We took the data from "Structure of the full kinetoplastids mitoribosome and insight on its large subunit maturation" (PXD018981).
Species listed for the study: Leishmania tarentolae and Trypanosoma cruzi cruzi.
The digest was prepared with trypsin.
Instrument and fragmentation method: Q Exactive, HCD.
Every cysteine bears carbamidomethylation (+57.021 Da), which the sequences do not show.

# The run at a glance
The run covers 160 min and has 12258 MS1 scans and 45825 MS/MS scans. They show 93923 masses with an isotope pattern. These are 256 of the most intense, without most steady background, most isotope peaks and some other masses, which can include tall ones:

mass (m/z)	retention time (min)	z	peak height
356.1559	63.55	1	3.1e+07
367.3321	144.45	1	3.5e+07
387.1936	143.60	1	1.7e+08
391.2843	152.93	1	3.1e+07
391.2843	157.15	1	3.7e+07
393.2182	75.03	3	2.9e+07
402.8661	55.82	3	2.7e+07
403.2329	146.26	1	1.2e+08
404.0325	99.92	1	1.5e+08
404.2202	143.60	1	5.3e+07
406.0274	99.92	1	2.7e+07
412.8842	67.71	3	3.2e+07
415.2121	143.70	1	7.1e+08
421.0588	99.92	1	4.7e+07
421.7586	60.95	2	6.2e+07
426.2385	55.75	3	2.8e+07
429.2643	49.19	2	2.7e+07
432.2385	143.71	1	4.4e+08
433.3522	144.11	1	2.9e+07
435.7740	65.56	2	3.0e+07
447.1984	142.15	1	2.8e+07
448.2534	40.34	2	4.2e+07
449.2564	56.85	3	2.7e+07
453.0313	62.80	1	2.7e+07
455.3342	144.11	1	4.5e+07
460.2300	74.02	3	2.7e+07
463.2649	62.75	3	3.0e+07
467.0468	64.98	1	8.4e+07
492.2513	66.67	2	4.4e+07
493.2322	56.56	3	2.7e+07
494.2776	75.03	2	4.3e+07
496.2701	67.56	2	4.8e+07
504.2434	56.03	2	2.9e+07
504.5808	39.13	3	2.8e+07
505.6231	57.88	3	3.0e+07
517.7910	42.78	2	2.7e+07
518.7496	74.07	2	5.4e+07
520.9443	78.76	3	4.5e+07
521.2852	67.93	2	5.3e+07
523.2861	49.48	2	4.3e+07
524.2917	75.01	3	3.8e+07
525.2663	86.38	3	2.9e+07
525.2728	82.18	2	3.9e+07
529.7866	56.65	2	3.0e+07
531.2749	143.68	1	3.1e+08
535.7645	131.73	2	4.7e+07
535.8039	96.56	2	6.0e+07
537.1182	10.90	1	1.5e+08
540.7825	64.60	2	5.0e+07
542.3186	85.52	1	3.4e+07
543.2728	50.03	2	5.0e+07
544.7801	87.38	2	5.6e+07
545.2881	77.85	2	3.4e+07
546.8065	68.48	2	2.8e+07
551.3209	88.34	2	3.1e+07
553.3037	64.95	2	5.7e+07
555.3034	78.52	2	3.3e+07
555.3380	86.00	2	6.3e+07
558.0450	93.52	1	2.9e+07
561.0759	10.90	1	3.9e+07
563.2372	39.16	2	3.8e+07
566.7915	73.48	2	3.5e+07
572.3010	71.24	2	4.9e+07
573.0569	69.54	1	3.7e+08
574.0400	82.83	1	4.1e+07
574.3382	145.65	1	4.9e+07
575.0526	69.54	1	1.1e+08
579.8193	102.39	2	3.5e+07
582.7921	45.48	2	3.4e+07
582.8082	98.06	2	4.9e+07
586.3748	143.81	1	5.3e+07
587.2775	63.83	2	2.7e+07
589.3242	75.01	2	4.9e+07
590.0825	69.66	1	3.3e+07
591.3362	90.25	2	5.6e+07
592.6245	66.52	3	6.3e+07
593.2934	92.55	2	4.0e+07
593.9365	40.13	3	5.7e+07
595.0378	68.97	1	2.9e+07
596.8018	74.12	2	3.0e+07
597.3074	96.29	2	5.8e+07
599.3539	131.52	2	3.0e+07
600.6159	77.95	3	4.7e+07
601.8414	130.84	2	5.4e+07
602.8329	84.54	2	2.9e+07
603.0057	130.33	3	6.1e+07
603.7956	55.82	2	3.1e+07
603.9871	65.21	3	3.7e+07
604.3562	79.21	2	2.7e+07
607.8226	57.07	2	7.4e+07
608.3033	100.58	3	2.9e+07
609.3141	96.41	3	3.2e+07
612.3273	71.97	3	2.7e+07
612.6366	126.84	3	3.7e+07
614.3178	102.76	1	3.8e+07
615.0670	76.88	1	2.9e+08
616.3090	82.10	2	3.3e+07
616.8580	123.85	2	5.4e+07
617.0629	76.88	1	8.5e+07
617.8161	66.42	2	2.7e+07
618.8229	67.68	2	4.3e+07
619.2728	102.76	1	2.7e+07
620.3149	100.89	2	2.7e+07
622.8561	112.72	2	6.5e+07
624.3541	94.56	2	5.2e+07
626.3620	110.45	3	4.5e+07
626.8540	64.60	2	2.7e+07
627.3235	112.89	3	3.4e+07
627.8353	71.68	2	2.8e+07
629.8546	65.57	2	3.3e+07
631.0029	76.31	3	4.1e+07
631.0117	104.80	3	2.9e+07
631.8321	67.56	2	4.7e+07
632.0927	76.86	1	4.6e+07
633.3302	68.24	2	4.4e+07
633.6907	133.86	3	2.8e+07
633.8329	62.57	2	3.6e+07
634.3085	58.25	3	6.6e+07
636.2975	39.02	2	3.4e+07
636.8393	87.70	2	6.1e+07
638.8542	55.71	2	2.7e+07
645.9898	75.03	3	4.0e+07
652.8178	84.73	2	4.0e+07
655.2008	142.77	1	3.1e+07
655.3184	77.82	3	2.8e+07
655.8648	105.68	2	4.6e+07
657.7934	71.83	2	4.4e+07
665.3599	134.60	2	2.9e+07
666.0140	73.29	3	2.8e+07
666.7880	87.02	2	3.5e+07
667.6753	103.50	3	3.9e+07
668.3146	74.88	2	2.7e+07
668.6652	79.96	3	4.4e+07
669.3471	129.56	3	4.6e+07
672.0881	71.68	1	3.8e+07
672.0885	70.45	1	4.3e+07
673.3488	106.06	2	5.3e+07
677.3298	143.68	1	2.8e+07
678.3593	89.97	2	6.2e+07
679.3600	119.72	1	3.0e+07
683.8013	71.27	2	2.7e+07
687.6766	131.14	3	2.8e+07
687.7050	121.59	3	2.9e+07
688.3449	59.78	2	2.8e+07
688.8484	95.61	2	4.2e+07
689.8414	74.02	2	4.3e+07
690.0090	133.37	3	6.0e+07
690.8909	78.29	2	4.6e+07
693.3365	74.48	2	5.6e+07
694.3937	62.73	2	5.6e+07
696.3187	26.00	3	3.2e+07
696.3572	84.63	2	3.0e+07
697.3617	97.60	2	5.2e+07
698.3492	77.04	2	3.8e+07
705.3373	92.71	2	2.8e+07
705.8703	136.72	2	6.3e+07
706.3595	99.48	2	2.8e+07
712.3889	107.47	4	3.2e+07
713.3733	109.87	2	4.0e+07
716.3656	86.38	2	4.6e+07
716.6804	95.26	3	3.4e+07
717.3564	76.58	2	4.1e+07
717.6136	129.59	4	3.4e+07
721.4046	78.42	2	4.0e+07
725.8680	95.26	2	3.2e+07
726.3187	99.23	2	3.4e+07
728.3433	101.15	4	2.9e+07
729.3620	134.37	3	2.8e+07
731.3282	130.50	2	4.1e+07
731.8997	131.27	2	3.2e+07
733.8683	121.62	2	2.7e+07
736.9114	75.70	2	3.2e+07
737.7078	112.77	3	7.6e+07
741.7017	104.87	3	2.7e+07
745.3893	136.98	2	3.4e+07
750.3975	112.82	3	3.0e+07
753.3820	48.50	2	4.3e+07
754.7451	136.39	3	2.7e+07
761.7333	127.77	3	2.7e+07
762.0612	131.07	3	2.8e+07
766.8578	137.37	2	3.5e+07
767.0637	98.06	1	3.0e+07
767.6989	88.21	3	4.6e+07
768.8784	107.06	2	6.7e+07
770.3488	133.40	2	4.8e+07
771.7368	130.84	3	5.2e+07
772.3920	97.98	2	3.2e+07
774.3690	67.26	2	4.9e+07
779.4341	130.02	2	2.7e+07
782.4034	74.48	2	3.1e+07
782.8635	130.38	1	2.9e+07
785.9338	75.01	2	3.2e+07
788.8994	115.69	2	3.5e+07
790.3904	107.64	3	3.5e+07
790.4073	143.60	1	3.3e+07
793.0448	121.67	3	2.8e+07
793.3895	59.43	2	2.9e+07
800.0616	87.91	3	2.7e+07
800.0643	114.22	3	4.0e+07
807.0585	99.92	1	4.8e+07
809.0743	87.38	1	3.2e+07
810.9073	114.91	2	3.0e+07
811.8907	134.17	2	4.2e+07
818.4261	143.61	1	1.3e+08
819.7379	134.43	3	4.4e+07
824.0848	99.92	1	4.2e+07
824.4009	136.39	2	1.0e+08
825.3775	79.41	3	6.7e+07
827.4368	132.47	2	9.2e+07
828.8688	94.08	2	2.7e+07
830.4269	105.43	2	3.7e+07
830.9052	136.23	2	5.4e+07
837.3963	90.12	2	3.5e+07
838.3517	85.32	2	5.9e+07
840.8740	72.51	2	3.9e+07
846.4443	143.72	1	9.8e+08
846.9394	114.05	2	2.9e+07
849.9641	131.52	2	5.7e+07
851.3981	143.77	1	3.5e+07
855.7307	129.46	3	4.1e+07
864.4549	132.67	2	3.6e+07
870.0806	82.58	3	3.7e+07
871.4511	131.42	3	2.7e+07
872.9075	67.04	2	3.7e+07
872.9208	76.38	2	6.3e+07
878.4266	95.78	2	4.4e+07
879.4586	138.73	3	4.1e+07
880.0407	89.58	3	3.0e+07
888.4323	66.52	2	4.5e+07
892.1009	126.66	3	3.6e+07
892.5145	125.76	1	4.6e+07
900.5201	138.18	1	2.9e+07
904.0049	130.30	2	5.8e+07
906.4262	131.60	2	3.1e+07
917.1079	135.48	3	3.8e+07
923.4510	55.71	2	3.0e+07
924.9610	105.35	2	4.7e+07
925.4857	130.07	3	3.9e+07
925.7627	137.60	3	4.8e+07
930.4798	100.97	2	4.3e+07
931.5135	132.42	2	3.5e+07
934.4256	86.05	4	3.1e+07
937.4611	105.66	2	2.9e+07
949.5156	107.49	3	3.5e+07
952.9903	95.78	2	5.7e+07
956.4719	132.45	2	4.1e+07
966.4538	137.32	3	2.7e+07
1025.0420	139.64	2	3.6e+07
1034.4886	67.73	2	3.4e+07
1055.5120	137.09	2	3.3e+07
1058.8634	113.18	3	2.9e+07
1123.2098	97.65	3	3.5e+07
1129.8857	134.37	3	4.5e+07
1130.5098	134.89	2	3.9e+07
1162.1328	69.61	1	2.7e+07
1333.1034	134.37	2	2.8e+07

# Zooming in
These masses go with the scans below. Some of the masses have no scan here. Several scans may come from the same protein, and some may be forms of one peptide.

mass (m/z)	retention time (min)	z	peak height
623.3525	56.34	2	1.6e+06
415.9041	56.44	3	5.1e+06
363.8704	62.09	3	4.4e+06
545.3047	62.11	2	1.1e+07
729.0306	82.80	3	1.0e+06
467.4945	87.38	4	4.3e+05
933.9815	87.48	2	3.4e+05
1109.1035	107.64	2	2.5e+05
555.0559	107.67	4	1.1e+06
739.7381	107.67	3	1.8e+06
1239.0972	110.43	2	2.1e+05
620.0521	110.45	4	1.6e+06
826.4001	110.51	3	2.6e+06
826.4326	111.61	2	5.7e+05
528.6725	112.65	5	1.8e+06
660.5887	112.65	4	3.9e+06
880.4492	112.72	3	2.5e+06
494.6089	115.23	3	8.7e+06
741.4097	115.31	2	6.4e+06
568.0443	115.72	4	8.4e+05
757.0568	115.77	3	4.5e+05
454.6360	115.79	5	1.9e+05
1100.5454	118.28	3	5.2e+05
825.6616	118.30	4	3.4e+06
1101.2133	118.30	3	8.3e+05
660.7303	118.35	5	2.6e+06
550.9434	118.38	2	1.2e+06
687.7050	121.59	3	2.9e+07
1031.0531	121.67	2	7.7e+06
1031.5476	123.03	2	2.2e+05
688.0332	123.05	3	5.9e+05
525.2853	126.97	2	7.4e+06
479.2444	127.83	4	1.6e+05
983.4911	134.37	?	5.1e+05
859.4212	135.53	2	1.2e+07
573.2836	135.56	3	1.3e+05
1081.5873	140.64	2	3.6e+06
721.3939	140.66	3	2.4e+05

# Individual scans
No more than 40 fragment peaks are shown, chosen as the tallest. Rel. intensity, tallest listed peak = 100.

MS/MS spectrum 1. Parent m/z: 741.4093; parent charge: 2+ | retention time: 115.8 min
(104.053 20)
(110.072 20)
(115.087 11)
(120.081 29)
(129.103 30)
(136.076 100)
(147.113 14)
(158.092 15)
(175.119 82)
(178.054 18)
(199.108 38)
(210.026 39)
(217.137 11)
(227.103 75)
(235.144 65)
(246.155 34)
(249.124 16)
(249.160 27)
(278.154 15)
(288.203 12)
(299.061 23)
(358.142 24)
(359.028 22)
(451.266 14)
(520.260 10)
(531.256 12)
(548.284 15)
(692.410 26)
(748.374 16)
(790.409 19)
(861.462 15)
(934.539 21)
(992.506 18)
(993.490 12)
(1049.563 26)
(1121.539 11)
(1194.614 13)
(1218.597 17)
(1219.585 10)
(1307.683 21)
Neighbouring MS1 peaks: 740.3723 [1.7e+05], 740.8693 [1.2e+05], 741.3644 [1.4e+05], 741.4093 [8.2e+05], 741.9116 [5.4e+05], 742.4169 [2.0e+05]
Interpreted peaks:
120.081	Imm-F
136.076	Imm-Y
158.092	y1-NH3
175.119	y1
249.160	a2
288.203	y2
531.256	b4-NH3
548.284	b4
692.410	y6
790.409	b6
934.539	y8
1049.563	y9
1194.614	b10
Match: IYRDIEGFSLLR [90%]

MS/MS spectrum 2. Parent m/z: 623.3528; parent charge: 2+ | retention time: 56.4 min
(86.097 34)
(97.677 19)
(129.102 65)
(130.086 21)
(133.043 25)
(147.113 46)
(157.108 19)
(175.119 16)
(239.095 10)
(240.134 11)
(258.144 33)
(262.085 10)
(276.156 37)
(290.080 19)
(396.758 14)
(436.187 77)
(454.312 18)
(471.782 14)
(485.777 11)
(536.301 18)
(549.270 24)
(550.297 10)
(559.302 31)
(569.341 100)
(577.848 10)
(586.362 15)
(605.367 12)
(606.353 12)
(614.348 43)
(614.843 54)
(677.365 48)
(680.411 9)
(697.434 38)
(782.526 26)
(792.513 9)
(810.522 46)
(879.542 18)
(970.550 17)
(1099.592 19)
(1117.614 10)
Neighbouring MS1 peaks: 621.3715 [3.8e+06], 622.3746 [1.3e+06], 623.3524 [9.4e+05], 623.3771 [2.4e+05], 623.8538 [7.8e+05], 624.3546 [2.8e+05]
Interpreted peaks:
86.097	Imm-L/I
129.102	y1-H2O
130.086	y1-NH3
133.043	Imm-C(cam)
147.113	y1
258.144	y2-H2O
262.085	int(CE-CO)
276.156	y2
290.080	int(CE)
396.758	b7-H2O++
436.187	y3
454.312	b4
485.777	b8++
536.301	y9-H2O++
549.270	y4
550.297	b9++
569.341	b5
614.348	precursor-H2O++
614.843	precursor-NH3++
677.365	y5
680.411	b6-NH3
697.434	b6
782.526	a7
792.513	b7-H2O
810.522	b7
970.550	b8
1099.592	b9
Match: RLALDKLCEK [99%]

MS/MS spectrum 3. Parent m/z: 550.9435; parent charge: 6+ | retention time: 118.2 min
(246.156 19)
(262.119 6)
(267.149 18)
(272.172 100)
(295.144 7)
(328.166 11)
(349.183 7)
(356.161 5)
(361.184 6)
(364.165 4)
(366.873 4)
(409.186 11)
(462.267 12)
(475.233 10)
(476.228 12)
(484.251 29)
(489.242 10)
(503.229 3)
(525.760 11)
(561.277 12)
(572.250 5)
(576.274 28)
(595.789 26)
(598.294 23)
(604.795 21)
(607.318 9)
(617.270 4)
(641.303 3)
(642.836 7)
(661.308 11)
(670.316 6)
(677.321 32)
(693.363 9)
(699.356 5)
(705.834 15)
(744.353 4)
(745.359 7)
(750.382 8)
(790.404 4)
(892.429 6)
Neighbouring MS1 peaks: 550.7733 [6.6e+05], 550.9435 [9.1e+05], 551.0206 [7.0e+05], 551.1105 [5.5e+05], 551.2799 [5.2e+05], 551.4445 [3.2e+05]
Interpreted peaks:
349.183	y3
366.873	y9+++
462.267	y4
607.318	y10++
642.836	y11++
693.363	y12++
750.382	y13++
892.429	b17-NH3++
Match: AEGGALNLHLQHAMDELNTADTREHILSSR isolated at M+1 [60%]

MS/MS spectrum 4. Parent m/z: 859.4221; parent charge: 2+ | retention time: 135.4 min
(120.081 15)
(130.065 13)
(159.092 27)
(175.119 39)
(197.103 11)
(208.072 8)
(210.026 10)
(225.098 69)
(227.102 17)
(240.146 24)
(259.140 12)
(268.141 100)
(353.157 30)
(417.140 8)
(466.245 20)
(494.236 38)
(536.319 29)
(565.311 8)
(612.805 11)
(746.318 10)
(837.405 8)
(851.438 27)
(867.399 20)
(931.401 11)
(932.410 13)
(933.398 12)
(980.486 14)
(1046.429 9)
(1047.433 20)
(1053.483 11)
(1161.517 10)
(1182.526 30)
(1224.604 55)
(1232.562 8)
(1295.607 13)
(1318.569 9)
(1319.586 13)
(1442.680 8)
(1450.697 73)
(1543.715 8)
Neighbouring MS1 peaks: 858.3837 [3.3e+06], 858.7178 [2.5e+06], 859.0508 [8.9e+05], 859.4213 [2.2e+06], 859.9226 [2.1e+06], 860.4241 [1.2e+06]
Interpreted peaks:
120.081	Imm-F
159.092	Imm-W
175.119	y1
227.102	int(PE)
240.146	a2
259.140	y2-NH3
268.141	b2
494.236	b4
536.319	y4
612.805	y9++
851.438	y6
867.399	b7
980.486	y7
1053.483	b8
1182.526	b9
1224.604	y9
1295.607	b10
1442.680	b11
1450.697	y11
1543.715	b12
Match: [Gln->pyro-Glu]-QRPEPFEWELFTR [99%]

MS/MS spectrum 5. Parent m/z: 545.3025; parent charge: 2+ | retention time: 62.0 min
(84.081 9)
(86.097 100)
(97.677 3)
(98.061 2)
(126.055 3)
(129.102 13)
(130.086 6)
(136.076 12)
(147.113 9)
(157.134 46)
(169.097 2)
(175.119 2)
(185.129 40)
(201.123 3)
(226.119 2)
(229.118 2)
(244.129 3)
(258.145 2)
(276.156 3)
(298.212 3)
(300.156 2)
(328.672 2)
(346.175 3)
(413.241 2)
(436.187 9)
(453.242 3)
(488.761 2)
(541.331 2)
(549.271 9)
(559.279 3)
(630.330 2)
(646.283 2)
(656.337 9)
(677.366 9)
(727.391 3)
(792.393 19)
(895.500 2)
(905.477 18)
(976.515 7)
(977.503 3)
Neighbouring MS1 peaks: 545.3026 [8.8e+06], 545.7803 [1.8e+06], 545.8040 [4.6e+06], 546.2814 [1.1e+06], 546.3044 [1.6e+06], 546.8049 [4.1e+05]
Against scan 2, the neutral mass is about 156.10 Da lighter. Recurring here: scan 2's y1, y2, y3, y4 and y5. Moved by the same mass: that scan's b4 to 298.212 (b3 here), b5 to 413.241 (b4 here), b6 to 541.331 (b5 here).
Interpreted peaks:
84.081	Imm-K-NH3
86.097	Imm-L/I
129.102	y1-H2O
130.086	y1-NH3
147.113	y1
157.134	a2
185.129	b2
201.123	int(LD-CO)
229.118	int(LD)
244.129	int(DK)
258.145	y2-H2O
276.156	y2
298.212	b3
300.156	int(ALD)
413.241	b4
436.187	y3
453.242	y7++
488.761	y8++
541.331	b5
549.271	y4
677.366	y5
792.393	y6
905.477	y7
976.515	y8
Match: LALDKLCEK [99%]

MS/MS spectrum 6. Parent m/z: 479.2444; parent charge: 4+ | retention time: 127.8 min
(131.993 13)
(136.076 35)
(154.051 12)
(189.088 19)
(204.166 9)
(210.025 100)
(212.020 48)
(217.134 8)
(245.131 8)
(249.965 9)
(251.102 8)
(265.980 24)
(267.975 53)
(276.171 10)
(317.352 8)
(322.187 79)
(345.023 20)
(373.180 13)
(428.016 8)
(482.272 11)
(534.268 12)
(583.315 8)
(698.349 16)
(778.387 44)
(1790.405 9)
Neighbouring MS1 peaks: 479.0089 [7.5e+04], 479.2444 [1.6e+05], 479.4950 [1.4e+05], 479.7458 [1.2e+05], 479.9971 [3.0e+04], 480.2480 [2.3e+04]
Interpreted peaks:
136.076	Imm-Y
189.088	a2
322.187	y2
373.180	b3
482.272	int(RPLD)
534.268	y4
583.315	b5
698.349	b6
778.387	y6
Match: SERPLDYFKPFPDFR [90%]

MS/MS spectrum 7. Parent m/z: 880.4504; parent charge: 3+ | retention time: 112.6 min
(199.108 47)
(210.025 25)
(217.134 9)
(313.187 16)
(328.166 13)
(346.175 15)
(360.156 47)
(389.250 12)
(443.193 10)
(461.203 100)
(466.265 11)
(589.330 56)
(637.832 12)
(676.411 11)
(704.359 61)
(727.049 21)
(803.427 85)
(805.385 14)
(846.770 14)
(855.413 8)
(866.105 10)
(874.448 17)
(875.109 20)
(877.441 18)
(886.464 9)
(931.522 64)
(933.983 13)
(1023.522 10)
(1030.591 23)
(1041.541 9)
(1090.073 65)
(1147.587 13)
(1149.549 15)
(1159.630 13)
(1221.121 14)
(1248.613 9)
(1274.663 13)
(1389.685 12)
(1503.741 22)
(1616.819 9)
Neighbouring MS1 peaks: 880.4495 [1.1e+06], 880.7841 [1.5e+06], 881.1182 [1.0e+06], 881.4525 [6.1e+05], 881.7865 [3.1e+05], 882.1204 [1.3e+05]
Interpreted peaks:
199.108	b2
313.187	int(PSK)
328.166	b3-H2O
346.175	b3
360.156	int(PFD)
389.250	y3
443.193	b4-H2O
461.203	b4
466.265	y8++
589.330	y5
637.832	y11++
676.411	int(PSKLHL)
704.359	y6
803.427	y7
805.385	b14++
846.770	y22+++
874.448	precursor-H2O+++
877.441	y15++
886.464	b8
931.522	y8
933.983	y16++
1023.522	b9
1030.591	y9
1041.541	y18++
1090.073	y19++
1147.587	y20++
1159.630	y10
1221.121	y21++
1274.663	y11
1389.685	y12
1503.741	y13
1616.819	y14
Match: TPFDPSKLHLNDDEVKVDAETLR [99%]

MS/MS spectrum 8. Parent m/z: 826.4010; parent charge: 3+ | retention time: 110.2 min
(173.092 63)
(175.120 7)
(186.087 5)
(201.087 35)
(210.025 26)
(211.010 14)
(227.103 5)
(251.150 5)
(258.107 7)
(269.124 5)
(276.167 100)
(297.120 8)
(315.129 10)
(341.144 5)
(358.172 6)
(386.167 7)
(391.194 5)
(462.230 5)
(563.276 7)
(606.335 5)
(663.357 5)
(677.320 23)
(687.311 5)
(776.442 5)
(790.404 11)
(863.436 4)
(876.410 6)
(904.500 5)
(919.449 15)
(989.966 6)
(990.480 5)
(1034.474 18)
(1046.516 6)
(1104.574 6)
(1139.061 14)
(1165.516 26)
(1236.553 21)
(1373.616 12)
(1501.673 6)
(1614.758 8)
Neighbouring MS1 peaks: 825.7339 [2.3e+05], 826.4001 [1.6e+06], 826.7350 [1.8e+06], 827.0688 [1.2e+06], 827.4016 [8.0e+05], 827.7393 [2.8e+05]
Interpreted peaks:
173.092	a2
175.120	y1
186.087	int(GGA)
201.087	b2
251.150	int(LH)
258.107	b3
276.167	y2
297.120	b4-H2O
315.129	b4
358.172	a5
386.167	b5
391.194	y3
462.230	y4
563.276	y5
677.320	y6
687.311	y12++
790.404	y7
863.436	b9
876.410	y15++
919.449	y8
989.966	y17++
1034.474	y9
1046.516	y18++
1104.574	b11
1139.061	y21++
1165.516	y10
1236.553	y11
1373.616	y12
1501.673	y13
1614.758	y14
Match: AEGGALNLHLQHAMDELNTADTR [99%]

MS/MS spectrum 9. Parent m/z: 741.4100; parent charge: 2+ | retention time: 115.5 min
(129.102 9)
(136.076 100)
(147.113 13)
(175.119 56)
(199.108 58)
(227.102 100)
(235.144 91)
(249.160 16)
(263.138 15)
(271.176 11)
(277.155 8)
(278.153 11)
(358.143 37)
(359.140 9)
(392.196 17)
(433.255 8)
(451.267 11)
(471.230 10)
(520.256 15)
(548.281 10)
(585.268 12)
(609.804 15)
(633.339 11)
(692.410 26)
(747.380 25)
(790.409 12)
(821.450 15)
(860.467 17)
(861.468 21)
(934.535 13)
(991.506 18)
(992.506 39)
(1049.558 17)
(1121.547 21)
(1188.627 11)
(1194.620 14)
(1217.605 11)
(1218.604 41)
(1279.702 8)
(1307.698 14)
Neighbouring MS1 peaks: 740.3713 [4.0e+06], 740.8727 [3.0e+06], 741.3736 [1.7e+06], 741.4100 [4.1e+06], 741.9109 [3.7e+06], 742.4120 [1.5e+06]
The same precursor as scan 1 and at about the same time. Recurring here: scan 1's b4, b6, b10, y1, y6, y8 and y9.
Interpreted peaks:
136.076	Imm-Y
175.119	y1
249.160	a2
271.176	y2-NH3
277.155	b2
433.255	b3
548.281	b4
692.410	y6
790.409	b6
821.450	y7
934.535	y8
1049.558	y9
1188.627	y10-NH3
1194.620	b10
1279.702	a11
1307.698	b11
Match: IYRDIEGFSLLR [99%]
Likely also present: YVPEMLNIQNMK/2 at m/z 740.37, with y1 147.113, b2 263.138, y2 278.153, y3 392.196, y4 520.256, y5 633.339, y6 747.380, y7 860.467, y8 991.506, y10 1217.605

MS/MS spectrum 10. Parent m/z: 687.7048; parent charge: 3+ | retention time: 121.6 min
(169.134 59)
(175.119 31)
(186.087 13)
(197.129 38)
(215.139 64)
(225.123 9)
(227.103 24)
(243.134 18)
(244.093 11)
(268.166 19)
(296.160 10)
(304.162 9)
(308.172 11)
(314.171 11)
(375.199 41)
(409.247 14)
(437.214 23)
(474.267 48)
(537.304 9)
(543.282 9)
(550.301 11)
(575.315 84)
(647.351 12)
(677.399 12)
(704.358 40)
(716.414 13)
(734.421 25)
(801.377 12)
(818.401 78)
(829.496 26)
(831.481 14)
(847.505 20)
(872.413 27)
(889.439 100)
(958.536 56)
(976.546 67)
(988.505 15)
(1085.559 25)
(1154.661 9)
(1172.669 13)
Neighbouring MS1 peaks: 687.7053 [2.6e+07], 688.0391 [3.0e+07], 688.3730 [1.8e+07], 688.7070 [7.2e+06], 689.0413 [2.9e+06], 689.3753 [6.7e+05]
Interpreted peaks:
169.134	int(PV-CO)
175.119	y1
186.087	int(AN)
197.129	int(PV)
215.139	a2
225.123	b2-H2O
227.103	int(EP)
243.134	b2
244.093	int(NE)
268.166	int(PVA)
296.160	b3-H2O
304.162	y2
308.172	int(LHG)
314.171	b3
375.199	y3
409.247	b4-H2O
437.214	int(HGLE)
474.267	y4
537.304	b10++
543.282	y10++
575.315	y5
677.399	b6
704.358	y6
716.414	b7-H2O
734.421	b7
801.377	y7-NH3
818.401	y7
829.496	b8-H2O
847.505	b8
872.413	y8-NH3
889.439	y8
958.536	b9-H2O
976.546	b9
988.505	y9
1085.559	y10
1154.661	b11-H2O
1172.669	b11
Match: ELALLHGLEPVANETVAER [99%]

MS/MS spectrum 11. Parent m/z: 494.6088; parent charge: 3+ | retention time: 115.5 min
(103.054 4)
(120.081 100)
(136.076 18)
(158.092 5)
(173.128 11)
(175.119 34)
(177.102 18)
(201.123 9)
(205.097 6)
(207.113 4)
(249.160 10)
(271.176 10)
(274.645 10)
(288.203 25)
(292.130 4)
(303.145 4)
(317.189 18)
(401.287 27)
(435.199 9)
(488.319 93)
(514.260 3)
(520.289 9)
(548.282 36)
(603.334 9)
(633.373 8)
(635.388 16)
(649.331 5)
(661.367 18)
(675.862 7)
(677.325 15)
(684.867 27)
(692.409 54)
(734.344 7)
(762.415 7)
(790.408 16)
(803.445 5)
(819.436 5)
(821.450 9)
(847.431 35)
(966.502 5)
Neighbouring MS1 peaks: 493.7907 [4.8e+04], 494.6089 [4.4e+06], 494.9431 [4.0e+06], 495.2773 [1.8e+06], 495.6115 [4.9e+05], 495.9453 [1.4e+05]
Same neutral mass as scan 1, in a different charge state and at about the same time. The peaks in common include scan 1's b4, b6, y1, y2 and y6.
Interpreted peaks:
120.081	Imm-F
136.076	Imm-Y
158.092	y1-NH3
173.128	int(SL-CO)
175.119	y1
177.102	int(GF-CO)
201.123	int(SL)
205.097	int(GF)
249.160	a2
271.176	y2-NH3
274.645	b4++
288.203	y2
292.130	int(GFS)
401.287	y3
435.199	int(YRD)
488.319	y4
514.260	int(RDIE)
520.289	a4
548.282	b4
603.334	y10++
633.373	a5
635.388	y5
661.367	b5
675.862	y11-H2O++
684.867	y11++
692.409	y6
762.415	a6
790.408	b6
803.445	y7-H2O
819.436	a7
821.450	y7
847.431	b7
Match: IYRDIEGFSLLR [99%]

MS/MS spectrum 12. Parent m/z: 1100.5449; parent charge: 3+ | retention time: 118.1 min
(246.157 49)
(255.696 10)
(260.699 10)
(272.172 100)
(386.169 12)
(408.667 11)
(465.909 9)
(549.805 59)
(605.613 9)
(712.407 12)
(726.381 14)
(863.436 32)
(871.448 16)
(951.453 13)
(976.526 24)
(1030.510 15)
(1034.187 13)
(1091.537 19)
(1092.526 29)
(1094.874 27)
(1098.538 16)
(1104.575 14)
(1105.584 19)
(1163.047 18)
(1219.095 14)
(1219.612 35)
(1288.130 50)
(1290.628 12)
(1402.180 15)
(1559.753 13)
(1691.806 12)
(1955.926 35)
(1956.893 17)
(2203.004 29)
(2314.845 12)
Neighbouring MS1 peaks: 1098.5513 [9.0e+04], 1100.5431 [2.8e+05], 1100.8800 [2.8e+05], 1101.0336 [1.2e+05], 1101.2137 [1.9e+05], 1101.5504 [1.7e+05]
Compared with scan 8, the neutral mass is about 822.43 Da heavier. Recurring here: scan 8's b5, b9 and b11. Shifted by that mass, divided by the ion's charge: that scan's y12++ to 1098.538 (y19++ here).
Interpreted peaks:
386.169	b5
549.805	y9++
712.407	y6
726.381	b8
863.436	b9
871.448	y15++
976.526	b10
1092.526	b21-H2O++
1094.874	precursor-NH3+++
1098.538	y19++
1104.575	b11
1105.584	b11 M+1
1219.095	y21++
Match: AEGGALNLHLQHAMDELNTADTREHILSSR [90%]

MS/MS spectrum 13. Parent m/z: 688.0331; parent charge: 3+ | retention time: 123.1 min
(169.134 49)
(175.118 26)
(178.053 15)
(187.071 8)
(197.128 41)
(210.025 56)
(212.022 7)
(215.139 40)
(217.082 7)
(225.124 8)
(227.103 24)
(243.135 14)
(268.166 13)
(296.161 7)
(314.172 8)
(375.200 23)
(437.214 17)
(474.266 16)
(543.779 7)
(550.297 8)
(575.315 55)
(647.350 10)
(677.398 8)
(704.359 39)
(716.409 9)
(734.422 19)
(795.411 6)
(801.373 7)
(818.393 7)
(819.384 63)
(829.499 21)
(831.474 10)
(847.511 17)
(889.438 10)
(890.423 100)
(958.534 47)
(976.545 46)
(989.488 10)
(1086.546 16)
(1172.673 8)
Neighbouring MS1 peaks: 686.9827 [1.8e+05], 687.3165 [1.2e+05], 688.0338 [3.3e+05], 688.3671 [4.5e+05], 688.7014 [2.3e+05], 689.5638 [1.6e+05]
Compared with scan 10, the neutral mass is about 0.98 Da heavier. Recurring here: scan 10's b8, b9, b11, y1, y3, y4, y5 and y6. Moved by the same mass, divided by the ion's charge: that scan's y7 to 819.384, y8 to 890.423, y9 to 989.488, y10 to 1086.546, y10++ to 543.779.
Interpreted peaks:
169.134	int(PV-CO)
175.118	y1
187.071	int(AN[Deamidated])
197.128	int(PV)
215.139	a2
225.124	b2-H2O
227.103	int(EP)
243.135	b2
268.166	int(PVA)
296.161	b3-H2O
314.172	b3
375.200	y3
437.214	int(HGLE)
474.266	y4
543.779	y10++
575.315	y5
677.398	b6
704.359	y6
716.409	b7-H2O
734.422	b7
801.373	y7-H2O
819.384	y7
829.499	b8-H2O
847.511	b8
890.423	y8
958.534	b9-H2O
976.545	b9
989.488	y9
1086.546	y10
1172.673	b11
Match: ELALLHGLEPVAN[Deamidated]ETVAER [99%]

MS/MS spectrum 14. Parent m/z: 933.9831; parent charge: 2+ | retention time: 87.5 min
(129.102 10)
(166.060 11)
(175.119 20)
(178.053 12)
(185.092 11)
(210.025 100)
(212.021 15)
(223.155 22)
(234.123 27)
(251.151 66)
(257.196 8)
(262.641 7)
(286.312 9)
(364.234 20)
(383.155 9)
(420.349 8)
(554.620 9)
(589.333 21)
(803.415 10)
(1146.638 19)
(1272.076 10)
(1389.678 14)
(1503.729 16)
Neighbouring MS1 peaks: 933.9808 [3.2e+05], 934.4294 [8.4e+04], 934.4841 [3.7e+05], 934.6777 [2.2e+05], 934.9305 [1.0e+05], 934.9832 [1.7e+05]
Relative to scan 7, this peptide measures about 772.38 Da lighter. Recurring here: that scan's y5, y12 and y13. Shifted by that mass: scan 7's b9 to 251.151 (b2 here).
Interpreted peaks:
175.119	y1
223.155	a2
251.151	b2
364.234	b3
589.333	y5
1389.678	y12
1503.729	y13
Match: LHLNDDEVKVDAETLR [90%]

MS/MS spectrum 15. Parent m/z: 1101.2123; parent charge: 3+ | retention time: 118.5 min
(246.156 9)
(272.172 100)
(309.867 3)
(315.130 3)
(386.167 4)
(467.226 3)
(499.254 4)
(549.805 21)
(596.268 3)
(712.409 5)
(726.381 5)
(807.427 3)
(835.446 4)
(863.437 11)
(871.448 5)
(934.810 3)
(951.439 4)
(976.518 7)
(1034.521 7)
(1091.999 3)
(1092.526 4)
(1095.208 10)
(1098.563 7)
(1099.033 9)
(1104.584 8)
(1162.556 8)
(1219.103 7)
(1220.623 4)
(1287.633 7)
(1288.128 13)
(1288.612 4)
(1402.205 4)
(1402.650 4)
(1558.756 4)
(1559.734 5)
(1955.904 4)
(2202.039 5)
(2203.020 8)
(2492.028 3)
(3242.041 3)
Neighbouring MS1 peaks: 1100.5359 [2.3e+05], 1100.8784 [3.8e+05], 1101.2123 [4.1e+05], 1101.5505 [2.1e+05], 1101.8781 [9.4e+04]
Interpreted peaks:
315.130	b4
386.167	b5
499.254	b6
549.805	y9++
596.268	b7-NH3
712.409	y6
726.381	b8
835.446	a9
863.437	b9
871.448	y15++
976.518	b10
1092.526	b21-H2O++
1104.584	b11
1162.556	y20++
1219.103	y21++
1287.633	y22++
1288.128	y22++ M+1
1558.756	b15
2202.039	b21
Match: AEGGALNLHLQHAMDELNTADTREHILSSR isolated at M+2 [90%]

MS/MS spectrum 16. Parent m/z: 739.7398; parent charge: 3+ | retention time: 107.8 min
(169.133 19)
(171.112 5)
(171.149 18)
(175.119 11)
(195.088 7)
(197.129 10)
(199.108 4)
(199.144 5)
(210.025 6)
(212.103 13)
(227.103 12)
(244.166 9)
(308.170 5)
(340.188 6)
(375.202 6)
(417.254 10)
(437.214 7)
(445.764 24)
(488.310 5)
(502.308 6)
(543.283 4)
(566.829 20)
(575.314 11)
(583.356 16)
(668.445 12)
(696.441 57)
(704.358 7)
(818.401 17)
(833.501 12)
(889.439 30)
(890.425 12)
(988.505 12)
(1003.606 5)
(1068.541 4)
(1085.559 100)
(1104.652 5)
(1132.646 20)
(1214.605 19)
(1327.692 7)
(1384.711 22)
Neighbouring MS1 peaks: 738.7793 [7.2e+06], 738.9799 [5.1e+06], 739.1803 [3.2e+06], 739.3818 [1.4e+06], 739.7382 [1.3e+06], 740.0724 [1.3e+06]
Against scan 10, the neutral mass is about 156.11 Da heavier. Shared peaks include scan 10's y3, y5, y6, y7, y8, y9, y10 and y10++. Shifted by that mass: that scan's b6 to 833.501 (b7 here), b8 to 1003.606 (b9 here), b9 to 1132.646 (b10 here).
Interpreted peaks:
169.133	int(PV-CO)
171.112	int(GL)
175.119	y1
195.088	int(HG)
197.129	int(PV)
199.108	int(EP-CO)
227.103	int(EP)
308.170	int(LHG)
340.188	int(LEP)
375.202	y3
417.254	b7++
437.214	int(HGLE)
445.764	b8++
502.308	b9++
543.283	y10++
566.829	b10++
575.314	y5
583.356	b5
668.445	a6
696.441	b6
704.358	y6
818.401	y7
833.501	b7
889.439	y8
988.505	y9
1003.606	b9
1068.541	y10-NH3
1085.559	y10
1104.652	a10
1132.646	b10
1214.605	y11
1327.692	y12
1384.711	y13
Match: RELALLHGLEPVANETVAER [99%]

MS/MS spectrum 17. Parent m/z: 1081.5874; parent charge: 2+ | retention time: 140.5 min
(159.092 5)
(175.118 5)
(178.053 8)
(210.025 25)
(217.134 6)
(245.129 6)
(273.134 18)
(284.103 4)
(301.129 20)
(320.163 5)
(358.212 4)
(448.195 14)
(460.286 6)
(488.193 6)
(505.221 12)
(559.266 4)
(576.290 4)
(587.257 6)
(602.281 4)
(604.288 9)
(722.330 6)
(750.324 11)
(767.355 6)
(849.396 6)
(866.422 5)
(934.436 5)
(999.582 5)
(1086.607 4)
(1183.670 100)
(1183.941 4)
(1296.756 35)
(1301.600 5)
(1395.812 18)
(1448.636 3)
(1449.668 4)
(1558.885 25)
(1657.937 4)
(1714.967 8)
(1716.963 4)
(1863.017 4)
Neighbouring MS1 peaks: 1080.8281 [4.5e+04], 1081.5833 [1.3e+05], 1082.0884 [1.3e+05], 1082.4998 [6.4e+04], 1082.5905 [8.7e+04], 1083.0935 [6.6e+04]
Interpreted peaks:
159.092	Imm-W
175.118	y1
273.134	a2
284.103	b2-NH3
301.129	b2
320.163	int(GVY)
448.195	b3
460.286	y4
488.193	b4-NH3
505.221	b4
576.290	a5
587.257	b5-NH3
604.288	b5
750.324	b6-NH3
767.355	b6
849.396	b7-NH3
866.422	b7
999.582	y9
1086.607	y10
1183.670	y11
1296.756	y12
1395.812	y13
1558.885	y14
1657.937	y15
1714.967	y16
Match: NWFGVYVLPSPTIVESVVR [99%]

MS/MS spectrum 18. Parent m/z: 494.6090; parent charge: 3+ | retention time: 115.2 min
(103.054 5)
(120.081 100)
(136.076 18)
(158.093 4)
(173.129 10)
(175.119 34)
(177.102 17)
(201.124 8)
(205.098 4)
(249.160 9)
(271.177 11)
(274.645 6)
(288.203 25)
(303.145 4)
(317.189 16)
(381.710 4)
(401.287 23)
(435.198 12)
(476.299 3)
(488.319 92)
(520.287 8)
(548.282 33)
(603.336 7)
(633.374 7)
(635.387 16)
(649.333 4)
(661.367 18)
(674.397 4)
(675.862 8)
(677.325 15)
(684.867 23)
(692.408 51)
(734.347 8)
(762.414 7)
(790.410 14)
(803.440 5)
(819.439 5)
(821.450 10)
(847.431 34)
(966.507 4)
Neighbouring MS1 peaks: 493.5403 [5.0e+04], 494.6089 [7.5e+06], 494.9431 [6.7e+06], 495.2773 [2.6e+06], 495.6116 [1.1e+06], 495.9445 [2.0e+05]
Same neutral mass as scan 9, in a different charge state and at about the same time. Recurring here: scan 9's b4, b6, y1, y6 and y7.
Interpreted peaks:
120.081	Imm-F
136.076	Imm-Y
158.093	y1-NH3
173.129	int(SL-CO)
175.119	y1
177.102	int(GF-CO)
201.124	int(SL)
205.098	int(GF)
249.160	a2
271.177	y2-NH3
274.645	b4++
288.203	y2
401.287	y3
435.198	int(YRD)
488.319	y4
520.287	a4
548.282	b4
603.336	y10++
633.374	a5
635.387	y5
661.367	b5
674.397	y6-H2O
675.862	y11-H2O++
684.867	y11++
692.408	y6
762.414	a6
790.410	b6
803.440	y7-H2O
819.439	a7
821.450	y7
847.431	b7
Match: IYRDIEGFSLLR [99%]

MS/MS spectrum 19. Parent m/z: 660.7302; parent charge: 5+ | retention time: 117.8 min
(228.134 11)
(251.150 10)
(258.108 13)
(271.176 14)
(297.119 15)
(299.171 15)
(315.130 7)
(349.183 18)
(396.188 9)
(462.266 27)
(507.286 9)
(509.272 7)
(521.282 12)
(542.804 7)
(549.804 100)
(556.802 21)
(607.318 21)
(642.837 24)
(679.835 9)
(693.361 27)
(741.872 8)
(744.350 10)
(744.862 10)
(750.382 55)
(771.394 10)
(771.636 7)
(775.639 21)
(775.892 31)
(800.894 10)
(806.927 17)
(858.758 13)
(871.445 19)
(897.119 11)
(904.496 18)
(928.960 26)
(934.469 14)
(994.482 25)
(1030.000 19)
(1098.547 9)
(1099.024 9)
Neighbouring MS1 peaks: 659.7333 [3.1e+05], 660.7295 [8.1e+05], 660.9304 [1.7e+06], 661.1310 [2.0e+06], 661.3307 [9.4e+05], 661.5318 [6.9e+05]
Interpreted peaks:
228.134	int(LN)
251.150	int(LH)
258.108	b3
297.119	b4-H2O
299.171	int(ALN)
315.130	b4
349.183	y3
462.266	y4
549.804	y9++
607.318	y10++
642.837	y11++
693.361	y12++
741.872	y13-NH3++
750.382	y13++
806.927	y14++
858.758	y22+++
871.445	y15++
928.960	y16++
934.469	y24+++
994.482	y17++
1030.000	y18++
Match: AEGGALNLHLQHAMDELNTADTREHILSSR [99%]

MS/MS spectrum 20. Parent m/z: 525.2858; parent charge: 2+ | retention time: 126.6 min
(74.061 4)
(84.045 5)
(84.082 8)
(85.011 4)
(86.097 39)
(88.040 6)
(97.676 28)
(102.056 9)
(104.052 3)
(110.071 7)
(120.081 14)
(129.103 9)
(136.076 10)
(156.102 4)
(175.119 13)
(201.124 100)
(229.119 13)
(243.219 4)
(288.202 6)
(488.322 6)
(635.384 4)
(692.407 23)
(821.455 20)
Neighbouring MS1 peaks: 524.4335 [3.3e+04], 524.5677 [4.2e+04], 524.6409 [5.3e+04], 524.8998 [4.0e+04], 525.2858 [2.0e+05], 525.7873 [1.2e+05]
Relative to scan 1, the neutral mass is about 432.25 Da lighter. The peaks in common include scan 1's y1, y2 and y6.
Interpreted peaks:
84.045	Imm-E-H2O
86.097	Imm-L/I
88.040	a1
102.056	Imm-E
120.081	Imm-F
175.119	y1
201.124	a2
229.119	b2
288.202	y2
488.322	y4
635.384	y5
692.407	y6
821.455	y7
Match: DIEGFSLLR [99%]

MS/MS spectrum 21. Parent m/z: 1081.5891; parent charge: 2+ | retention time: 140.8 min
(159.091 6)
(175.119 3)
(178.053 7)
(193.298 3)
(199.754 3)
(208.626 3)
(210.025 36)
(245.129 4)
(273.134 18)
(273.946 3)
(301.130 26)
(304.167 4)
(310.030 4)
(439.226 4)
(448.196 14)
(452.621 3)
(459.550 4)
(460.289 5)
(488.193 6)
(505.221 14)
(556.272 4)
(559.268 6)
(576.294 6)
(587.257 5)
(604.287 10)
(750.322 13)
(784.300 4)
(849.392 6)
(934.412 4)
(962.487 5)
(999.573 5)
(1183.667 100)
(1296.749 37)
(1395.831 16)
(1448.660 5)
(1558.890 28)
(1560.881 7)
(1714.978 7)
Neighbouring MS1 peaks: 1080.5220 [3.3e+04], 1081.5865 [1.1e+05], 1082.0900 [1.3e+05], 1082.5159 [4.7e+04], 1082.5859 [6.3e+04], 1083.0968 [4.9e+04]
Same precursor as scan 17 and at about the same time. Recurring here: that scan's y1, y4, y9, y11, y12, y13, y14 and y16.
Interpreted peaks:
159.091	Imm-W
175.119	y1
273.134	a2
301.130	b2
304.167	int(FGV)
448.196	b3
460.289	y4
488.193	b4-NH3
505.221	b4
576.294	a5
587.257	b5-NH3
604.287	b5
750.322	b6-NH3
849.392	b7-NH3
962.487	b8-NH3
999.573	y9
1183.667	y11
1296.749	y12
1395.831	y13
1558.890	y14
1714.978	y16
Match: NWFGVYVLPSPTIVESVVR [99%]

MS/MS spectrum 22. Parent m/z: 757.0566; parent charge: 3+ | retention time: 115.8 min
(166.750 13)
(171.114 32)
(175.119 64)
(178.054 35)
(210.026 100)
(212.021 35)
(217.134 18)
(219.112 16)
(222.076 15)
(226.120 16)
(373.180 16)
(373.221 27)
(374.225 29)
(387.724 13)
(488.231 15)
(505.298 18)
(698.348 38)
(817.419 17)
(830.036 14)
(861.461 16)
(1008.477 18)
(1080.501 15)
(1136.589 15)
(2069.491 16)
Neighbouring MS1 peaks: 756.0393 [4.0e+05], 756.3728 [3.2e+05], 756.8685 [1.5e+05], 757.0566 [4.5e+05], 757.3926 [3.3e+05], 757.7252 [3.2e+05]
Interpreted peaks:
175.119	y1
373.180	b3
373.221	int(FKP)
698.348	b6
1008.477	b8
Match: SERPLDYFKPFPDFRAQR [90%]

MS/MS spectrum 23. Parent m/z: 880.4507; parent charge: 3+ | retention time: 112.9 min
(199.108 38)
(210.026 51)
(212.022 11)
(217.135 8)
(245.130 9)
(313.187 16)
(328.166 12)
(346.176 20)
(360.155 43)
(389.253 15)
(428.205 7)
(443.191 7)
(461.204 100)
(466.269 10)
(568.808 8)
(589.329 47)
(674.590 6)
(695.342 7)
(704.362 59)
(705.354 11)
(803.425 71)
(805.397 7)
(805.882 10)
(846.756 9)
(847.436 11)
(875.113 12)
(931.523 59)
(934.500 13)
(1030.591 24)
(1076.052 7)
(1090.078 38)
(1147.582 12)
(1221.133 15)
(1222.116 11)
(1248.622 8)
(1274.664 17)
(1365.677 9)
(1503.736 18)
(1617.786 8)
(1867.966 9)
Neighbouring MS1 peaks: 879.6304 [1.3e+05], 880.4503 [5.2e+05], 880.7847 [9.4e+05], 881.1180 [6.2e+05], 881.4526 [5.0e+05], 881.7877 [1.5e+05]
Same precursor as scan 7 and at about the same time. Recurring here: that scan's y8, y8++, y9, y11, y13, y19++, y20++ and y21++.
Interpreted peaks:
199.108	b2
217.135	int(PF-CO)
245.130	int(PF)
313.187	int(PSK)
328.166	b3-H2O
346.176	b3
360.155	int(PFD)
389.253	y3
443.191	b4-H2O
461.204	b4
466.269	y8++
568.808	b10++
589.329	y5
695.342	y12++
704.362	y6
803.425	y7
931.523	y8
1030.591	y9
1090.078	y19++
1147.582	y20++
1221.133	y21++
1274.664	y11
1365.677	b12
1503.736	y13
Match: TPFDPSKLHLNDDEVKVDAETLR [99%]

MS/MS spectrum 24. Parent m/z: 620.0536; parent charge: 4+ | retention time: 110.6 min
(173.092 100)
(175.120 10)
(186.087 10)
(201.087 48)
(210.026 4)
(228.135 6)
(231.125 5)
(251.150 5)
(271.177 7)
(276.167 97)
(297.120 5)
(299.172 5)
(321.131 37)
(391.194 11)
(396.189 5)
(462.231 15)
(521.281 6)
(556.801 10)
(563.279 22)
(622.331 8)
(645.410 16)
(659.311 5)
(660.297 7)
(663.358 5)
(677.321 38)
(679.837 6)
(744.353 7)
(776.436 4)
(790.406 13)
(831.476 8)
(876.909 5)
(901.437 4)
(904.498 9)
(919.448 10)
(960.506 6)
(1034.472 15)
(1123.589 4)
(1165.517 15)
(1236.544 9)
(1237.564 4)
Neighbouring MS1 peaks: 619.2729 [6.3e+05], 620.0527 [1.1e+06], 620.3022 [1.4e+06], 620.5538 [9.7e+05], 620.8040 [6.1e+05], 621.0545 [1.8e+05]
Same neutral mass as scan 8, at another charge and at about the same time. Recurring here: scan 8's y4, y5, y6, y7, y8, y9, y10 and y11.
Interpreted peaks:
173.092	a2
175.120	y1
186.087	int(GGA)
201.087	b2
228.135	int(LN)
251.150	int(LH)
276.167	y2
297.120	b4-H2O
299.172	int(ALN)
391.194	y3
462.231	y4
563.279	y5
659.311	y6-H2O
660.297	y6-NH3
677.321	y6
790.406	y7
901.437	y8-H2O
919.448	y8
1034.472	y9
1165.517	y10
1236.544	y11
Match: AEGGALNLHLQHAMDELNTADTR [99%]

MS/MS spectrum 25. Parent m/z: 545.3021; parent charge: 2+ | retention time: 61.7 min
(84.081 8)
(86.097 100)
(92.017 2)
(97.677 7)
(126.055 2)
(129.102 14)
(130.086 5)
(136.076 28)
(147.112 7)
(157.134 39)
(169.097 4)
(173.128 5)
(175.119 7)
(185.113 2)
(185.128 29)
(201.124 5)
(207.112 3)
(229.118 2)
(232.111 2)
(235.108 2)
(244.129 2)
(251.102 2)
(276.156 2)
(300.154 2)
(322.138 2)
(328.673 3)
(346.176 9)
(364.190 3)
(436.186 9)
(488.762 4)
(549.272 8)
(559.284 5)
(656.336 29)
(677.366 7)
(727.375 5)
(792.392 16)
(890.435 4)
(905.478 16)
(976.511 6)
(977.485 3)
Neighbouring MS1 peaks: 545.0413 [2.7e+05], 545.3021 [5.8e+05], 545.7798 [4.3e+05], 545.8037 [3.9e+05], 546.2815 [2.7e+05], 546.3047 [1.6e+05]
The same precursor as scan 5 and at about the same time. Shared peaks include that scan's y2, y3, y4, y5, y6, y7, y8 and y8++.
Interpreted peaks:
84.081	Imm-K-NH3
86.097	Imm-L/I
129.102	y1-H2O
130.086	y1-NH3
147.112	y1
157.134	a2
185.128	b2
201.124	int(LD-CO)
229.118	int(LD)
244.129	int(DK)
276.156	y2
300.154	int(ALD)
436.186	y3
488.762	y8++
549.272	y4
677.366	y5
792.392	y6
905.478	y7
976.511	y8
Match: LALDKLCEK [99%]

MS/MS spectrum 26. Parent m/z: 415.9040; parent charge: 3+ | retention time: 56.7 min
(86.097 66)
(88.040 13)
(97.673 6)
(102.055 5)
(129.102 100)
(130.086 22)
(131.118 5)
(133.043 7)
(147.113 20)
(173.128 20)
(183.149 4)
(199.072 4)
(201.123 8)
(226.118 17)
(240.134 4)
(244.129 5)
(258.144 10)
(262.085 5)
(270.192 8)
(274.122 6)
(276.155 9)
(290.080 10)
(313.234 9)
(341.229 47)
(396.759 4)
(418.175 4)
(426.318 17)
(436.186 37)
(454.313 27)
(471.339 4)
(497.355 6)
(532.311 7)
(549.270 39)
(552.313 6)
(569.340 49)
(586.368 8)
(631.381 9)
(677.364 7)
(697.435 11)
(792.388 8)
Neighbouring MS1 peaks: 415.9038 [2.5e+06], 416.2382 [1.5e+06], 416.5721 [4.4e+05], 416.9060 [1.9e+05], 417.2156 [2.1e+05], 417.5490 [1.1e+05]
Same neutral mass as scan 2, in a different charge state and at about the same time. Shared peaks include that scan's b4, b5, b6, y1, y2, y3, y4 and y5.
Interpreted peaks:
86.097	Imm-L/I
88.040	Imm-D
102.055	Imm-E
129.102	y1-H2O
130.086	y1-NH3
133.043	Imm-C(cam)
147.113	y1
244.129	int(DK)
258.144	y2-H2O
262.085	int(CE-CO)
270.192	b2
274.122	int(LC)
276.155	y2
290.080	int(CE)
313.234	a3
341.229	b3
396.759	b7-H2O++
418.175	y3-H2O
426.318	a4
436.186	y3
454.313	b4
549.270	y4
552.313	b5-NH3
569.340	b5
677.364	y5
697.435	b6
792.388	y6
Match: RLALDKLCEK [99%]

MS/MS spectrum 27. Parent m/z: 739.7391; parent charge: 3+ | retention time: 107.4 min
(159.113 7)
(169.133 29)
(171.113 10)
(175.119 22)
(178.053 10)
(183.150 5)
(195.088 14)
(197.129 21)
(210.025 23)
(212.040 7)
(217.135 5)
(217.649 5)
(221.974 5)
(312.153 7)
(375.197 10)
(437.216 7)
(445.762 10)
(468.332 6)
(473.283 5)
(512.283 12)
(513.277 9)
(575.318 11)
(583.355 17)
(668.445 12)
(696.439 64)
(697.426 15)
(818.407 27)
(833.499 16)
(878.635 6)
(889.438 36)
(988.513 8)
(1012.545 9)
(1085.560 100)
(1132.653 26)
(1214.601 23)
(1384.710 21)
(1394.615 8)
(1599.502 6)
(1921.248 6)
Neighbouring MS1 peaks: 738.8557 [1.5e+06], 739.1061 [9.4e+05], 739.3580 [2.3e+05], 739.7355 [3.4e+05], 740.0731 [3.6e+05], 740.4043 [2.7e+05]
Same precursor as scan 16 and at about the same time. Recurring here: that scan's y3, y5, y7, y8, y9, y10, y11 and y13.
Interpreted peaks:
169.133	int(PV-CO)
171.113	int(GL)
175.119	y1
195.088	int(HG)
197.129	int(PV)
375.197	y3
437.216	int(HGLE)
445.762	b8++
575.318	y5
583.355	b5
668.445	a6
696.439	b6
818.407	y7
833.499	b7
889.438	y8
988.513	y9
1085.560	y10
1132.653	b10
1214.601	y11
1384.710	y13
Match: RELALLHGLEPVANETVAER [99%]

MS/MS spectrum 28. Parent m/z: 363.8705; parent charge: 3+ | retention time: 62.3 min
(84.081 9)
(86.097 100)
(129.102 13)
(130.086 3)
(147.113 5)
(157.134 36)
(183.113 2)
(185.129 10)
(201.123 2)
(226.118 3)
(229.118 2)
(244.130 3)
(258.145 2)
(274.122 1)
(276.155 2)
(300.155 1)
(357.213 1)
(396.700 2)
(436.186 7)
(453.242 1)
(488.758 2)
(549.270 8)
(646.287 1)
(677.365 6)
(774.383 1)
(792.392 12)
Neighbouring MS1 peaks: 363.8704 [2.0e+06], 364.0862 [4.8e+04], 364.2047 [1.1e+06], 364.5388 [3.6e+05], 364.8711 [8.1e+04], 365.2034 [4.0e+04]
Same neutral mass as scan 25, in a different charge state. The peaks in common include that scan's b2, y1, y2, y3, y4, y5, y6 and y8++.
Interpreted peaks:
84.081	Imm-K-NH3
86.097	Imm-L/I
129.102	y1-H2O
130.086	y1-NH3
147.113	y1
157.134	a2
185.129	b2
201.123	int(LD-CO)
229.118	int(LD)
244.130	int(DK)
258.145	y2-H2O
274.122	int(LC)
276.155	y2
300.155	int(ALD)
357.213	int(LDK)
396.700	y6++
436.186	y3
453.242	y7++
488.758	y8++
549.270	y4
677.365	y5
774.383	y6-H2O
792.392	y6
Match: LALDKLCEK [99%]

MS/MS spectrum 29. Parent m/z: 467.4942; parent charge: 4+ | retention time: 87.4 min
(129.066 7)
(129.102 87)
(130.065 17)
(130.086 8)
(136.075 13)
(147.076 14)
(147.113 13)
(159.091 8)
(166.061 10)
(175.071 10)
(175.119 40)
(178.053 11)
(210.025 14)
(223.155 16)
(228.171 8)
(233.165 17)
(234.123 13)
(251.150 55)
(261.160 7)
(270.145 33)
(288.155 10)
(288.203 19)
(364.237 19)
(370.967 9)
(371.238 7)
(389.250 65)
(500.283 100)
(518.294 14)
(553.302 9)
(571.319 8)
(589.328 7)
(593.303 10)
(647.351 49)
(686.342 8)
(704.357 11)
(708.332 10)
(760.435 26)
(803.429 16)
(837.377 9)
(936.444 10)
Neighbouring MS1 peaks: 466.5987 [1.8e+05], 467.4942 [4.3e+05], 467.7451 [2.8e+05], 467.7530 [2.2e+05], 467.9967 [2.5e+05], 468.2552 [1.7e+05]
The same neutral mass as scan 14, at another charge and at about the same time. The peaks in common include that scan's b2, b3, y1 and y5.
Interpreted peaks:
175.119	y1
223.155	a2
228.171	int(VK)
251.150	b2
288.203	y2
364.237	b3
371.238	y3-H2O
389.250	y3
500.283	y4-H2O
518.294	y4
571.319	y5-H2O
589.328	y5
593.303	b5
686.342	y6-H2O
704.357	y6
708.332	b6
803.429	y7
837.377	b7
936.444	b8
Match: LHLNDDEVKVDAETLR [99%]

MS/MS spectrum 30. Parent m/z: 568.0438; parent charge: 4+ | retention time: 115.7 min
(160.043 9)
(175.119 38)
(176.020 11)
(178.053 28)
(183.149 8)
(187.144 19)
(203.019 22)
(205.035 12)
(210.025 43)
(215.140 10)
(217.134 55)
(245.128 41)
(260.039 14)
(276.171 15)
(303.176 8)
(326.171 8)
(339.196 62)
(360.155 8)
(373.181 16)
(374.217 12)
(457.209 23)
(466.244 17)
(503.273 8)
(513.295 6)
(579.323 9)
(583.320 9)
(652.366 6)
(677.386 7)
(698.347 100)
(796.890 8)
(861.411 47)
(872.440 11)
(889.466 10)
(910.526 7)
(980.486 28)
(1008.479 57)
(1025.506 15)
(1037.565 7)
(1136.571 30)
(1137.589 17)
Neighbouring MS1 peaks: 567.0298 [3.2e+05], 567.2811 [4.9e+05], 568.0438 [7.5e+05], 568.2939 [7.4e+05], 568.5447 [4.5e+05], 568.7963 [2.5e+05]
Same neutral mass as scan 22, in a different charge state and at about the same time. Recurring here: scan 22's b3, b6, b8 and y1.
Interpreted peaks:
175.119	y1
217.134	int(PF-CO)
245.128	int(PF)
276.171	int(FK)
303.176	y2
326.171	int(PLD)
339.196	y5++
360.155	int(FPD)
373.181	b3
374.217	y3
457.209	int(PFPD)
503.273	int(FRAQ)
583.320	b5
677.386	y5
698.347	b6
796.890	b13++
861.411	b7
872.440	y7-NH3
889.466	y7
980.486	a8
1008.479	b8
1136.571	b9
Match: SERPLDYFKPFPDFRAQR [99%]

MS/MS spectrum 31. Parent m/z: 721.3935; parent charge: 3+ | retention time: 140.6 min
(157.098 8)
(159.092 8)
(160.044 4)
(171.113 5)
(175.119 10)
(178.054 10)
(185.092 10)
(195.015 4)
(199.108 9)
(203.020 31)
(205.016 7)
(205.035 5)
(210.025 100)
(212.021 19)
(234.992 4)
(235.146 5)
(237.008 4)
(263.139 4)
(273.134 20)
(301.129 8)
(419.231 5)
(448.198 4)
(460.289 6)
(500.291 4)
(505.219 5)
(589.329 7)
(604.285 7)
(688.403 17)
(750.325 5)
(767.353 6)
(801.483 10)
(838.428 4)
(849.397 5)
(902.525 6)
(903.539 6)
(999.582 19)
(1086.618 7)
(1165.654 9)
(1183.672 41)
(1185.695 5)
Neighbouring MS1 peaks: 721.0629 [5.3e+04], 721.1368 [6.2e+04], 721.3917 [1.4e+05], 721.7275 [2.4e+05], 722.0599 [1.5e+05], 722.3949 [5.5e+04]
Same neutral mass as scan 17, at another charge and at about the same time. Recurring here: scan 17's b4, b5, b6, y1, y4, y9, y10 and y11.
Interpreted peaks:
157.098	int(GV)
159.092	Imm-W
171.113	int(PT-CO)
175.119	y1
185.092	int(PS)
199.108	int(PT)
235.146	int(VY-CO)
263.139	int(VY)
273.134	a2
301.129	b2
419.231	int(GVYV)
448.198	b3
460.289	y4
500.291	y9++
505.219	b4
589.329	y5
604.285	b5
688.403	y6
750.325	b6-NH3
767.353	b6
801.483	y7
849.397	b7-NH3
902.525	y8
999.582	y9
1086.618	y10
1165.654	y11-H2O
1183.672	y11
Match: NWFGVYVLPSPTIVESVVR [99%]

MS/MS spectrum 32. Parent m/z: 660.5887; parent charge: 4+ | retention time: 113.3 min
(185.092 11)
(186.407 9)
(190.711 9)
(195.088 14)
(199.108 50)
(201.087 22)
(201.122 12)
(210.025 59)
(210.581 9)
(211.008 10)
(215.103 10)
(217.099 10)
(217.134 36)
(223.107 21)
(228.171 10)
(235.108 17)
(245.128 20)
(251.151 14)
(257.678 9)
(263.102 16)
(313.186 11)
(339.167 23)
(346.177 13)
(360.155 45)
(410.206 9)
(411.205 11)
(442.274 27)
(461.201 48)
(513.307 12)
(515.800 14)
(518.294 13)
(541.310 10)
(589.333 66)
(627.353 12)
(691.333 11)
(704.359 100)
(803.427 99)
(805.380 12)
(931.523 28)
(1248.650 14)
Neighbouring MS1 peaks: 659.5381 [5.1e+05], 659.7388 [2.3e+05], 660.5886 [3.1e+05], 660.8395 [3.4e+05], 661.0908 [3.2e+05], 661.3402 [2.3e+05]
Same neutral mass as scan 7, at another charge. Recurring here: that scan's b2, b3, b4, b14++, y5, y6, y7 and y8.
Interpreted peaks:
185.092	int(PS)
199.108	b2
201.087	int(AE)
215.103	int(VD)
217.134	int(PF-CO)
228.171	int(VK)
235.108	int(FD-CO)
245.128	int(PF)
251.151	int(LH)
263.102	int(FD)
313.186	int(PSK)
346.177	b3
360.155	int(PFD)
461.201	b4
515.800	y9++
518.294	y4
589.333	y5
704.359	y6
803.427	y7
805.380	b14++
931.523	y8
Match: TPFDPSKLHLNDDEVKVDAETLR [90%]

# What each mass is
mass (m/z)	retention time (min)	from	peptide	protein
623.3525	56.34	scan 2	RLALDKLCEK	Uncharacterized protein (A0A640KKQ5)
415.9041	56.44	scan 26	RLALDKLCEK	Uncharacterized protein (A0A640KKQ5)
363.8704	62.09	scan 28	LALDKLCEK	Uncharacterized protein (A0A640KKQ5)
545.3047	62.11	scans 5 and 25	LALDKLCEK	Uncharacterized protein (A0A640KKQ5)
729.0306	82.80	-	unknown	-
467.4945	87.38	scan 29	LHLNDDEVKVDAETLR	Uncharacterized protein (A0A640KKQ5)
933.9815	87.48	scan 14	LHLNDDEVKVDAETLR	Uncharacterized protein (A0A640KKQ5)
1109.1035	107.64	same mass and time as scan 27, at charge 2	RELALLHGLEPVANETVAER	Uncharacterized protein (A0A640KKQ5)
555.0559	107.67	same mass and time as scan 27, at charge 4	RELALLHGLEPVANETVAER	Uncharacterized protein (A0A640KKQ5)
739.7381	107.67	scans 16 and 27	RELALLHGLEPVANETVAER	Uncharacterized protein (A0A640KKQ5)
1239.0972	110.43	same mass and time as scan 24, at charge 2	AEGGALNLHLQHAMDELNTADTR	Uncharacterized protein (A0A640KKQ5)
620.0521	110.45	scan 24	AEGGALNLHLQHAMDELNTADTR	Uncharacterized protein (A0A640KKQ5)
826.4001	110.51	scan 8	AEGGALNLHLQHAMDELNTADTR	Uncharacterized protein (A0A640KKQ5)
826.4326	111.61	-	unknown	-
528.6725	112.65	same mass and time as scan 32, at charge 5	TPFDPSKLHLNDDEVKVDAETLR	Uncharacterized protein (A0A640KKQ5)
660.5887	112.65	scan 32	TPFDPSKLHLNDDEVKVDAETLR	Uncharacterized protein (A0A640KKQ5)
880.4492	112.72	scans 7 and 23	TPFDPSKLHLNDDEVKVDAETLR	Uncharacterized protein (A0A640KKQ5)
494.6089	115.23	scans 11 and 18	IYRDIEGFSLLR	Uncharacterized protein (A0A640KKQ5)
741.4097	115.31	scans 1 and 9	IYRDIEGFSLLR	Uncharacterized protein (A0A640KKQ5)
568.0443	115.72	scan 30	SERPLDYFKPFPDFRAQR	Uncharacterized protein (A0A640KKQ5)
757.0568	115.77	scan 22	SERPLDYFKPFPDFRAQR	Uncharacterized protein (A0A640KKQ5)
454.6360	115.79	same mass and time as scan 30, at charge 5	SERPLDYFKPFPDFRAQR	Uncharacterized protein (A0A640KKQ5)
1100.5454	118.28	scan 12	AEGGALNLHLQHAMDELNTADTREHILSSR	Uncharacterized protein (A0A640KKQ5)
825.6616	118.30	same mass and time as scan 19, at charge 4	AEGGALNLHLQHAMDELNTADTREHILSSR	Uncharacterized protein (A0A640KKQ5)
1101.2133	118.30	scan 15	AEGGALNLHLQHAMDELNTADTREHILSSR isolated at M+2	Uncharacterized protein (A0A640KKQ5)
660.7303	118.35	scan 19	AEGGALNLHLQHAMDELNTADTREHILSSR	Uncharacterized protein (A0A640KKQ5)
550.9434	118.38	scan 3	AEGGALNLHLQHAMDELNTADTREHILSSR isolated at M+1 (uncertain)	Uncharacterized protein (A0A640KKQ5), if the peptide is right
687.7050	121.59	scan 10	ELALLHGLEPVANETVAER	Uncharacterized protein (A0A640KKQ5)
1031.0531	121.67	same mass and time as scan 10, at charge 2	ELALLHGLEPVANETVAER	Uncharacterized protein (A0A640KKQ5)
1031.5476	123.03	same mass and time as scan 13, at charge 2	ELALLHGLEPVAN[Deamidated]ETVAER	Uncharacterized protein (A0A640KKQ5)
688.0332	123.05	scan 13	ELALLHGLEPVAN[Deamidated]ETVAER	Uncharacterized protein (A0A640KKQ5)
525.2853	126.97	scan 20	DIEGFSLLR	Uncharacterized protein (A0A640KKQ5)
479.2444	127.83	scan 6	SERPLDYFKPFPDFR	Uncharacterized protein (A0A640KKQ5)
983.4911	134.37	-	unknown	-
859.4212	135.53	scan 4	[Gln->pyro-Glu]-QRPEPFEWELFTR	Uncharacterized protein (A0A640KKQ5)
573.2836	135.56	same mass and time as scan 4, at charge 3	[Gln->pyro-Glu]-QRPEPFEWELFTR	Uncharacterized protein (A0A640KKQ5)
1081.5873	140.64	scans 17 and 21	NWFGVYVLPSPTIVESVVR	Uncharacterized protein (A0A640KKQ5)
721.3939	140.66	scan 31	NWFGVYVLPSPTIVESVVR	Uncharacterized protein (A0A640KKQ5)

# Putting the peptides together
- Scans 1, 2, 4, 5, 6, 7, 8, 9, 10, 11, 12, 13, 14, 15, 16, 17, 18, 19, 20, 21, 22, 23, 24, 25, 26, 27, 28, 29, 30, 31 and 32: 14 peptides of Uncharacterized protein (LtaPh_2719700, A0A640KKQ5). These scans cover residues 537-554, 558-582, 591-610 and 614-695 of its 1249 residues. Scan 3 may belong here too.